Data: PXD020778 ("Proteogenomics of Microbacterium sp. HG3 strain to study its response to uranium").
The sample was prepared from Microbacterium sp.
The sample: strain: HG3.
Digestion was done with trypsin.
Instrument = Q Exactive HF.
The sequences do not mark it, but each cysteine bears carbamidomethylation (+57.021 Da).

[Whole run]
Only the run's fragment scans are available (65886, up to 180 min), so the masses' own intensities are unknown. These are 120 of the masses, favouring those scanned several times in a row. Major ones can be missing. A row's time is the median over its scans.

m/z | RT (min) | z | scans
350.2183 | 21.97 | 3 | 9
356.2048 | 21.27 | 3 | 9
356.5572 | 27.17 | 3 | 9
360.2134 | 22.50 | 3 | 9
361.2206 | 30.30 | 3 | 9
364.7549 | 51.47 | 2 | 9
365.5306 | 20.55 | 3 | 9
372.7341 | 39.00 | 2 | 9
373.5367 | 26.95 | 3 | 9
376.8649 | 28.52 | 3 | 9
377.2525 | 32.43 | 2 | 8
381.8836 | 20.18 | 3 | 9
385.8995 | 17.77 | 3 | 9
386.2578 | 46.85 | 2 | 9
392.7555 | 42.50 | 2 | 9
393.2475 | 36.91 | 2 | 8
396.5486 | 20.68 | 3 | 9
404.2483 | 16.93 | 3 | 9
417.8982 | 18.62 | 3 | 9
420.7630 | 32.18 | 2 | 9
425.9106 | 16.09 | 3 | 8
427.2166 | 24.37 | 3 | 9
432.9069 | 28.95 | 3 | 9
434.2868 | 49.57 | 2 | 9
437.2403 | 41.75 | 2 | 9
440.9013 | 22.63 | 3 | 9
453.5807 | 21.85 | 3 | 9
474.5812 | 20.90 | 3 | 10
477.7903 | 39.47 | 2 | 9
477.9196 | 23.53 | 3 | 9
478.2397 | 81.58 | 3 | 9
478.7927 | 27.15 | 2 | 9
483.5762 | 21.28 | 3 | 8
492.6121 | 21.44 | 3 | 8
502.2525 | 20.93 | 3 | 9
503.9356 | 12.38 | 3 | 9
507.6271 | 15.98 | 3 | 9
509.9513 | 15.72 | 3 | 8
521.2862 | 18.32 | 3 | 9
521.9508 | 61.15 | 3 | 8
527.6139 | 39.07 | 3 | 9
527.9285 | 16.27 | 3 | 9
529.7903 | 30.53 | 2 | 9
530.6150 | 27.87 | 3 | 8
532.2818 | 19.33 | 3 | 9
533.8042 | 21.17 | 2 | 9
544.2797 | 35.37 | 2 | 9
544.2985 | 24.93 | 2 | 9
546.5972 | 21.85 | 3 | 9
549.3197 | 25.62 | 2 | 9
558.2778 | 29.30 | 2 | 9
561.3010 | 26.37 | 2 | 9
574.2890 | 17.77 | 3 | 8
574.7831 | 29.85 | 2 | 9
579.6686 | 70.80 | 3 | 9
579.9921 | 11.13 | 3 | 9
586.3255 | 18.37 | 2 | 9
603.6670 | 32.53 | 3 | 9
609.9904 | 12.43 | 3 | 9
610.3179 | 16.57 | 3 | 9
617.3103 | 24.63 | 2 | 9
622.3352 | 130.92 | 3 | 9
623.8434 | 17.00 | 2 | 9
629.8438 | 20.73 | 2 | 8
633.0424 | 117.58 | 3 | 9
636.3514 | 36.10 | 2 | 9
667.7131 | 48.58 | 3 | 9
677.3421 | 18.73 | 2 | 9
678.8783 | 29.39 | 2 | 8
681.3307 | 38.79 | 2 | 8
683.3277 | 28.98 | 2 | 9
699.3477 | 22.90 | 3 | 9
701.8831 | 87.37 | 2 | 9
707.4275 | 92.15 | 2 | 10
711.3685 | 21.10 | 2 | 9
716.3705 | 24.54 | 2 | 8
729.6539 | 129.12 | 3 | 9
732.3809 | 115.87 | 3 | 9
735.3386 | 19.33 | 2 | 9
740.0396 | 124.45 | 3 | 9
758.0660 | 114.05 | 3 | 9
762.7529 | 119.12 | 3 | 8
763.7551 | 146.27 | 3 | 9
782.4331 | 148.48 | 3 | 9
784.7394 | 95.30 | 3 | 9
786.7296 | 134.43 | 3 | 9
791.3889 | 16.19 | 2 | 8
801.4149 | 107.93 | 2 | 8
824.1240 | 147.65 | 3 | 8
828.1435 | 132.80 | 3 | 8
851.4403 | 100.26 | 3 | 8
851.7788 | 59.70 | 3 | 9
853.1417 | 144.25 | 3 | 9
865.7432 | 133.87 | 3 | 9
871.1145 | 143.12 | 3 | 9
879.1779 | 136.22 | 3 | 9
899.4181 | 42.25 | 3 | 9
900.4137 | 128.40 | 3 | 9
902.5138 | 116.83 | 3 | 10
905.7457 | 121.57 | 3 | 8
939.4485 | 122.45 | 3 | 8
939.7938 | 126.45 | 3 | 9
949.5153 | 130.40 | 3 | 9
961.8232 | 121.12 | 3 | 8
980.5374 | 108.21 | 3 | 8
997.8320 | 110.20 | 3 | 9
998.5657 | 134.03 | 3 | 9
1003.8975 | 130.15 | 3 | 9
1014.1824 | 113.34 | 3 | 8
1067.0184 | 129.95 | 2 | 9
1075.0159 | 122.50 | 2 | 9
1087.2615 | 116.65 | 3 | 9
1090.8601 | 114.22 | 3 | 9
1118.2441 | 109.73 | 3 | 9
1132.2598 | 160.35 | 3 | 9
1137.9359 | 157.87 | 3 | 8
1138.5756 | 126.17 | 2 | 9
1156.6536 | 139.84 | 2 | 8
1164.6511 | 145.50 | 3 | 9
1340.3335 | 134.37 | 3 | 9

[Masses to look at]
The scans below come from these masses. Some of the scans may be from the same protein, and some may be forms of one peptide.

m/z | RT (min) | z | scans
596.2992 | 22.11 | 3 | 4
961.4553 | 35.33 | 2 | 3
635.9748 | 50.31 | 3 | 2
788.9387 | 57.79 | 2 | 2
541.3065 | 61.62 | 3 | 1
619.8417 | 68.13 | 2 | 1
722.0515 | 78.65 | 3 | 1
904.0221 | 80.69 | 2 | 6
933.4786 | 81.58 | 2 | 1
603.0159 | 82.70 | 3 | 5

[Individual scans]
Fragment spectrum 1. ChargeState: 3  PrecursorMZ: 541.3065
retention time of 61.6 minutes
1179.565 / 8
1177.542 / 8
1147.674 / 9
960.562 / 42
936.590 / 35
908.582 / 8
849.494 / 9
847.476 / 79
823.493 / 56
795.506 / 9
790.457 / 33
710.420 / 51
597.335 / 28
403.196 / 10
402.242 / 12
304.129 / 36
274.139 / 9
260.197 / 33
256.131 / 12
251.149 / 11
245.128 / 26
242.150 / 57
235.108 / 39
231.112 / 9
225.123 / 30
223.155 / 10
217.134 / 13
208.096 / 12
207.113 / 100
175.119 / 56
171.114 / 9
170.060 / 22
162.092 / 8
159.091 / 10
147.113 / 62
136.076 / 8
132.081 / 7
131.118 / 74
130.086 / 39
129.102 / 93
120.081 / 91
Fragment annotation: 120.081 (imm. F), 847.476 (y8), 242.150 (b2), 175.119 (y1), 960.562 (y9), 790.457 (y7), 225.123 (b2-NH3), 402.242 (y4), 256.131 (int. SSV-H2O), 274.139 (int. SSV), 136.076 (imm. Y)
Top hit: IQFSSVLGPYKGGLR (fairly high)
Source protein: NADP-specific glutamate dehydrogenase (gdhA, A0ACD4B3I3, Microbacterium maritypicum)

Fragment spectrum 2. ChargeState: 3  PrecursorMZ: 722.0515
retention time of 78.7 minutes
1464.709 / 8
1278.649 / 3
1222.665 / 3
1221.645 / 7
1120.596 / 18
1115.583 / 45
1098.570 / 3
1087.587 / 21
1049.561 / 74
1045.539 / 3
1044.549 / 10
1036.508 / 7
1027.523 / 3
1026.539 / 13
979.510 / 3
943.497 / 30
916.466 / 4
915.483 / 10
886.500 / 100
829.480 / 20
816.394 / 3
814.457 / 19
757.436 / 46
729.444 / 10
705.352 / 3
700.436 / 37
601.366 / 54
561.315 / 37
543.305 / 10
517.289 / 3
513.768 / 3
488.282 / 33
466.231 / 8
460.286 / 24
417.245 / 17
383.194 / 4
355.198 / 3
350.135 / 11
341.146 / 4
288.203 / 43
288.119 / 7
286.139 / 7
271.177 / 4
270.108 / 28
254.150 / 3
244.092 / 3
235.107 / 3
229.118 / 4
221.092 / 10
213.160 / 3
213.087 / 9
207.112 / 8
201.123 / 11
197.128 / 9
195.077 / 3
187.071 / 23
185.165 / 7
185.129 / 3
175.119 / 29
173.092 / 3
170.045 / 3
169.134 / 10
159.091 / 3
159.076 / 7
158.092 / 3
Fragment annotation: 886.500 (y8), 1049.561 (y9), 601.366 (y5), 757.436 (b7), 1115.583 (b11), 288.203 (y2), 561.315 (b5), 700.436 (y6), 488.282 (y4), 943.497 (b9), 175.119 (y1), 270.108 (int. GET-H2O), 187.071 (int. GE), 1087.587 (a11), 829.480 (y7), 814.457 (b8), 1120.596 (y10), 417.245 (y3), 1026.539 (b10-H2O), 201.123 (int. EV-CO), 350.135 (int. YGE), 1044.549 (b10), 169.134 (int. PV-CO), 543.305 (b5-H2O), 729.444 (a7), 221.092 (int. YG), 197.128 (int. PV), 1464.709 (b14), 207.112 (int. AY-CO), 288.119 (int. GET), 286.139 (int. VGE), 1221.645 (y11), 159.076 (int. GE-CO), 185.165 (int. VI-CO), 383.194 (int. PVGE), 271.177 (y2-NH3), 229.118 (int. EV), 1027.523 (b10-NH3), 355.198 (int. TPVG), 513.768 (b10-H2O^2), 185.129 (int. IA), 213.160 (int. VI), 158.092 (y1-NH3), 235.107 (int. AY), 173.092 (int. TA), 254.150 (int. PVG), 1278.649 (b12)
Top hit: RVGFTPVGETAYGEVIAEIR (high)
Source protein: GNAT family N-acetyltransferase (NMQ05_05550, A0ACD4B873, Microbacterium maritypicum)

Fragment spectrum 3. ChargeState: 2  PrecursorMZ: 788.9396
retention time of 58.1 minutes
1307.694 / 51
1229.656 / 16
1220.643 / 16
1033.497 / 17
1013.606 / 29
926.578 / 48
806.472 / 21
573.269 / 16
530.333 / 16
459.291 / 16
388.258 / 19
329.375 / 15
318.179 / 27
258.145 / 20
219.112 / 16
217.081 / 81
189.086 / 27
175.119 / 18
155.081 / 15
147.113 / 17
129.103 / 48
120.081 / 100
Fragment annotation: 1307.694 (y13), 129.103 (a2), 806.472 (y7), 258.145 (y2-NH3), 388.258 (y3), 147.113 (y1), 1220.643 (y12), 459.291 (y4)
Top hit: VGISGSGNVAIYAIQK (fairly high)
Source protein: NADP-specific glutamate dehydrogenase (gdhA, A0ACD4B3I3, Microbacterium maritypicum)

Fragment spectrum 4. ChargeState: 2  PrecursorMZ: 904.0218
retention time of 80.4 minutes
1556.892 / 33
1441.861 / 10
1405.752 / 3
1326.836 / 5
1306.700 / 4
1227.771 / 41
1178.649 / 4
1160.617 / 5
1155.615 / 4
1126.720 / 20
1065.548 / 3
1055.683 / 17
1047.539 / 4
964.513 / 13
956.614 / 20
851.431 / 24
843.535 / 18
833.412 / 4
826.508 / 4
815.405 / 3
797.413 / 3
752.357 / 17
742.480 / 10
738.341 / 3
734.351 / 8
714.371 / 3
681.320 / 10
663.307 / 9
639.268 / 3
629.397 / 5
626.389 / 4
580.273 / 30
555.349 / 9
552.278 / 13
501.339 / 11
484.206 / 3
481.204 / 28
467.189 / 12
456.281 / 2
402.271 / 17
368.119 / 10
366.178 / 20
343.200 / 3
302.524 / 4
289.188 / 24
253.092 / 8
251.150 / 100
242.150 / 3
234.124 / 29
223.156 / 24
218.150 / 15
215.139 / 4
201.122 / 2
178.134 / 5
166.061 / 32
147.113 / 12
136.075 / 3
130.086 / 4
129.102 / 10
Fragment annotation: 251.150 (b2), 1227.771 (y12), 1556.892 (y15), 580.273 (b5), 481.204 (b4), 289.188 (y3), 223.156 (a2), 851.431 (b8), 1126.720 (y11), 366.178 (b3), 956.614 (y9), 843.535 (y8), 752.357 (b7), 1055.683 (y10), 402.271 (y4), 218.150 (y2), 552.278 (a5), 964.513 (b9), 467.189 (int. HDDV), 147.113 (y1), 501.339 (y5), 1441.861 (y14), 368.119 (int. HDD), 129.102 (y1-H2O), 681.320 (b6), 742.480 (y7), 663.307 (b6-H2O), 555.349 (y11-NH3^2), 253.092 (int. HD), 734.351 (b7-H2O), 1326.836 (y13), 629.397 (y6), 130.086 (y1-NH3), 833.412 (b8-H2O), 1306.700 (b12), 215.139 (int. IT), 826.508 (y8-NH3), 1178.649 (b11), 1047.539 (b10-H2O), 242.150 (int. LQ), 1065.548 (b10), 343.200 (int. TLQ), 456.281 (int. ITLQ), 201.122 (y2-NH3)
Top hit: LHDDVTAVITLQVIAAK (high)

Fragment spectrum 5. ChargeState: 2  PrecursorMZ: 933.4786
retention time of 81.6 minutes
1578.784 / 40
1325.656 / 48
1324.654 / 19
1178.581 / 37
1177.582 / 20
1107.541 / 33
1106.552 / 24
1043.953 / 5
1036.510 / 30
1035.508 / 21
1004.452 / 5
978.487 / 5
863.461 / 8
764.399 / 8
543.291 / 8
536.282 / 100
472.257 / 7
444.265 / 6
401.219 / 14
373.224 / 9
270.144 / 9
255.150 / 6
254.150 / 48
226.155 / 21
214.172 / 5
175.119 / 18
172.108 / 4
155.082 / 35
Fragment annotation: 536.282 (y4), 254.150 (int. VPG), 1325.656 (y12 13C), 1178.581 (y11 13C), 1036.510 (y9 13C), 1106.552 (y10), 1035.508 (y9), 1177.582 (y11), 1324.654 (y12), 175.119 (y1), 401.219 (int. PGVF), 270.144 (b3-H2O), 543.291 (int. PGVFAA), 863.461 (y7), 764.399 (y6), 472.257 (int. PGVFA), 978.487 (y8)
Top hit: TSVPGVFAAGDVIDPTYR selected as M+1 (fairly high)
Source protein: Thioredoxin reductase (trxB, A0AAD3X076, Microbacterium maritypicum)

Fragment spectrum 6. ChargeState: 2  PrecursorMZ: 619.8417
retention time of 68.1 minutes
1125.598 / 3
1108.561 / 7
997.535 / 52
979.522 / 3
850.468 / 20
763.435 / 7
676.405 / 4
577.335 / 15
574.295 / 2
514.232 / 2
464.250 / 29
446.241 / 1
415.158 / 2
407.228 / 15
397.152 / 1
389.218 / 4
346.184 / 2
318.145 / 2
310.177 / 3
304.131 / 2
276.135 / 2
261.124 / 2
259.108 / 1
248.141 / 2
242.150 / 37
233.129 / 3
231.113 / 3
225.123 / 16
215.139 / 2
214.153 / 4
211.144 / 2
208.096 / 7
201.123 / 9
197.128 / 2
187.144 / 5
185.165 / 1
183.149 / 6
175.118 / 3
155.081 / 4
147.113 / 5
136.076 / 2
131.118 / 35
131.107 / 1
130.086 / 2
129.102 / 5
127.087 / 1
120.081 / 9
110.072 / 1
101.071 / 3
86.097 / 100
Against scan 1, this peptide measures about 383.23 Da lighter. Recurring here: scan 1's b2. Shifted by that mass: that scan's y7 to 407.228 (y3 here), y8 to 464.250 (y4 here), y9 to 577.335 (y5 here).
Fragment annotation: 86.097 (imm. L/I), 997.535 (y9), 242.150 (b2), 464.250 (y4), 850.468 (y8), 225.123 (b2-NH3), 577.335 (y5), 407.228 (y3), 120.081 (imm. F), 763.435 (y7), 1108.561 (y10-NH3), 147.113 (y1), 129.102 (y1-H2O), 155.081 (int. GP), 214.153 (a2), 389.218 (b3), 676.405 (y6), 101.071 (imm. Q), 1125.598 (y10), 979.522 (y9-H2O), 233.129 (int. PY-CO), 310.177 (y2), 318.145 (int. GPY), 261.124 (int. PY), 136.076 (imm. Y), 276.135 (int. QF), 130.086 (y1-NH3), 248.141 (int. QF-CO), 127.087 (int. GP-CO), 446.241 (y4-H2O)
Top hit: IQFSSVLGPYK (high)
Source protein: NADP-specific glutamate dehydrogenase (gdhA, A0ACD4B3I3, Microbacterium maritypicum)

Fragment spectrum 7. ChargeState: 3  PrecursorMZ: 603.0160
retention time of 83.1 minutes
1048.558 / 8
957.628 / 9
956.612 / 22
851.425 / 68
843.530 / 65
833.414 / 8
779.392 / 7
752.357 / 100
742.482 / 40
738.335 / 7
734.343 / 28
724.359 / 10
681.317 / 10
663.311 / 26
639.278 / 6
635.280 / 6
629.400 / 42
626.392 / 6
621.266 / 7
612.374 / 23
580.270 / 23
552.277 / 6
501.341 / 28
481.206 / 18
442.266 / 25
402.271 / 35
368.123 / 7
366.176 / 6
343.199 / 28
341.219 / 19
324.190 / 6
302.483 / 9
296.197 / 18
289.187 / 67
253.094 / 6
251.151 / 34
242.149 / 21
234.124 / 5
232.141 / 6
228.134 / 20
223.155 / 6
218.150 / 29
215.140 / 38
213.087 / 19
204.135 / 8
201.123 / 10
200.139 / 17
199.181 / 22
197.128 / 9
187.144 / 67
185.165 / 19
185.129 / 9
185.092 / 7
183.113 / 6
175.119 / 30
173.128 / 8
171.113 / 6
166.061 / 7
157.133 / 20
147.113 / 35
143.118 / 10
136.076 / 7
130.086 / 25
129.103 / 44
Same neutral mass as scan 4, at another charge, but 3 min later. Recurring here: scan 4's y2, y3, y4, y5, y6, y7, y8 and y9.
Fragment annotation: 752.357 (b7), 851.425 (b8), 187.144 (int. IT-CO), 289.187 (y3), 843.530 (y8), 129.103 (y1-H2O), 629.400 (y6), 742.482 (y7), 215.140 (int. IT), 402.271 (y4), 147.113 (y1), 251.151 (b2), 218.150 (y2), 501.341 (y5), 734.343 (b7-H2O), 343.199 (int. TLQ), 663.311 (b6-H2O), 442.266 (int. TLQV), 130.086 (y1-NH3), 580.270 (b5), 612.374 (y6-NH3), 956.612 (y9), 242.149 (int. LQ), 157.133 (int. IA-CO), 228.134 (int. QV), 341.219 (int. LQV), 481.206 (b4), 200.139 (y2-H2O), 724.359 (a7), 143.118 (int. AV-CO), 201.123 (y2-NH3), 681.317 (b6), 197.128 (int. IT-H2O), 185.129 (int. IA), 833.414 (b8-H2O), 366.176 (b3), 171.113 (int. AV), 552.277 (a5), 253.094 (int. HD), 223.155 (a2)
Top hit: LHDDVTAVITLQVIAAK (high)

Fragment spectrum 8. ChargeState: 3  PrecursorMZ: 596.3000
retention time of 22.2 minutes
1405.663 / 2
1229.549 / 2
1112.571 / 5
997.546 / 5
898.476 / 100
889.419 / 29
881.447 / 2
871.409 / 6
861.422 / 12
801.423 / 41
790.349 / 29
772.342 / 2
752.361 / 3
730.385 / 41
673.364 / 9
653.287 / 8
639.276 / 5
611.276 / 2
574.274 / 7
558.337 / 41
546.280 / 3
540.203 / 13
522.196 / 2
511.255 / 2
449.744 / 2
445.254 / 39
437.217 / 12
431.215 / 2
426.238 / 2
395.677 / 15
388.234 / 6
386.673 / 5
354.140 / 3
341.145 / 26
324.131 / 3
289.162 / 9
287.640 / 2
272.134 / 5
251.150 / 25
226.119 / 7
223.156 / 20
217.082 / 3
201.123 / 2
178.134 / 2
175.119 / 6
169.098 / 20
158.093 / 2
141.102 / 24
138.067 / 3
Fragment annotation: 898.476 (y10), 730.385 (y8), 558.337 (y6), 801.423 (y9), 445.254 (y5), 790.349 (b7), 889.419 (b8), 341.145 (int. PAGD), 251.150 (b2), 141.102 (int. PA-CO), 223.156 (a2), 169.098 (int. PA), 395.677 (b7^2), 861.422 (a8), 437.217 (b4), 289.162 (y3), 673.364 (y7), 574.274 (b5), 226.119 (int. PAG), 871.409 (b8-H2O), 175.119 (y1), 388.234 (y4), 1112.571 (y12), 997.546 (y11), 272.134 (y3-NH3), 386.673 (b7-H2O^2), 546.280 (a5), 217.082 (int. TD), 324.131 (int. GEH), 354.140 (int. HTD), 1229.549 (b12), 449.744 (y10^2), 881.447 (y10-NH3), 772.342 (b7-H2O), 511.255 (int. PAGDIG), 287.640 (b5^2), 158.093 (y1-NH3)
Top hit: HLGEHTDVPAGDIGVGGR (high)
Source protein: NADP-specific glutamate dehydrogenase (gdhA, A0ACD4B3I3, Microbacterium maritypicum)

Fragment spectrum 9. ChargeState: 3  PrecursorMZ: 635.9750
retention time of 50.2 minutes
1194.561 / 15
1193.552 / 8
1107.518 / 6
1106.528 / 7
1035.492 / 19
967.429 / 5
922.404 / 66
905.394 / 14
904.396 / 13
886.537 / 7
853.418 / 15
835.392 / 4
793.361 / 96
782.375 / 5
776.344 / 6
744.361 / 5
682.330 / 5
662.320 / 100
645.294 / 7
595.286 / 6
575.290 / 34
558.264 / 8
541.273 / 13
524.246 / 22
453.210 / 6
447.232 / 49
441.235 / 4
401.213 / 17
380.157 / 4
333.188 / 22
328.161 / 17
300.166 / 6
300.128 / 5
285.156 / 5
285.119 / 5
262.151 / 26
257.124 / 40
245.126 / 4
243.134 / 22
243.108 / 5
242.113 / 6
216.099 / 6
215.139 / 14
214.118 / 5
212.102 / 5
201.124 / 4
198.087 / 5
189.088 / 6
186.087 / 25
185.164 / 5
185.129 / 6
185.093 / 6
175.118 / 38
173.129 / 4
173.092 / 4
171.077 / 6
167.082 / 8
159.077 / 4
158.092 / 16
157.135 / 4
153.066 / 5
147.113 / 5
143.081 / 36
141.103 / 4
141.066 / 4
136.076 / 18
Fragment annotation: 662.320 (y6), 793.361 (y7), 922.404 (y8), 447.232 (y4), 257.124 (b3), 175.118 (y1), 143.081 (b2), 575.290 (y5), 262.151 (y2), 186.087 (int. AN), 333.188 (y3), 243.134 (int. LE), 524.246 (b7-NH3), 1035.492 (y9), 328.161 (b4), 158.092 (y1-NH3), 853.418 (b11-H2O), 905.394 (y8-H2O 13C), 215.139 (int. LE-CO), 541.273 (b7), 904.396 (y8-H2O), 1193.552 (y11), 558.264 (y5-NH3), 1106.528 (y10), 645.294 (y6-NH3), 171.077 (int. TS-H2O), 185.129 (int. AL), 216.099 (int. SQ), 595.286 (b8-NH3), 300.166 (a4), 189.088 (int. TS), 214.118 (int. GGV), 300.128 (int. NAGG), 285.156 (int. AGGV), 243.108 (int. QN), 782.375 (b10-H2O), 198.087 (int. SQ-H2O), 245.126 (y2-NH3), 159.077 (int. SA), 141.066 (int. SA-H2O), 173.092 (int. AT), 157.135 (int. AL-CO)
Top hit: AANAGGVATSALEMSQNASR (high)
Source protein: NADP-specific glutamate dehydrogenase (gdhA, A0ACD4B3I3, Microbacterium maritypicum)

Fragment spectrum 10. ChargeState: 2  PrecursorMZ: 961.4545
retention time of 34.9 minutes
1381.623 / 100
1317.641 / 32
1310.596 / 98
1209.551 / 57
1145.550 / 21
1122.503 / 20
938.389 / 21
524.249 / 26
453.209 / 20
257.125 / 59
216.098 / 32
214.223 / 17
Relative to scan 9, this peptide measures about 15.99 Da heavier. The peaks in common include that scan's b3. Shifted by that mass: scan 9's y8 to 938.389, y10 to 1122.503, y11 to 1209.551.
Fragment annotation: 1381.623 (y13), 1310.596 (y12), 257.125 (b3), 1209.551 (y11), 216.098 (int. SQ), 524.249 (b7-NH3), 1145.550 (y11-CH4SO), 938.389 (y8), 1122.503 (y10)
Top hit: AANAGGVATSALEM(ox)SQNASR (fairly high)
Source protein: NADP-specific glutamate dehydrogenase (gdhA, A0ACD4B3I3, Microbacterium maritypicum)

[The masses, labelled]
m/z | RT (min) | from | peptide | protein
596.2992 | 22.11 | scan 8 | HLGEHTDVPAGDIGVGGR | gdhA
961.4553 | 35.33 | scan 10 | AANAGGVATSALEM(ox)SQNASR | gdhA
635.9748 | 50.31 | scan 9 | AANAGGVATSALEMSQNASR | gdhA
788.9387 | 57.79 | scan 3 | VGISGSGNVAIYAIQK | gdhA
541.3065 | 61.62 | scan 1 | IQFSSVLGPYKGGLR | gdhA
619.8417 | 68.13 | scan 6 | IQFSSVLGPYK | gdhA
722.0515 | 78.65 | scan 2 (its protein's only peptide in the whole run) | RVGFTPVGETAYGEVIAEIR | GNAT family N-acetyltransferase (A0ACD4B873) (rests on one peptide)
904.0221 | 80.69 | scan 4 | LHDDVTAVITLQVIAAK | -
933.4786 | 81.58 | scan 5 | TSVPGVFAAGDVIDPTYR selected as M+1 | trxB
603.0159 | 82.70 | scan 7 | LHDDVTAVITLQVIAAK | -

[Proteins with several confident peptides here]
- Scans 1, 3, 6, 8, 9 and 10: 5 peptides of NADP-specific glutamate dehydrogenase (gdhA, A0ACD4B3I3, Microbacterium maritypicum). These scans cover residues 91-105, 166-183, 245-260 and 379-398 of its 456 residues.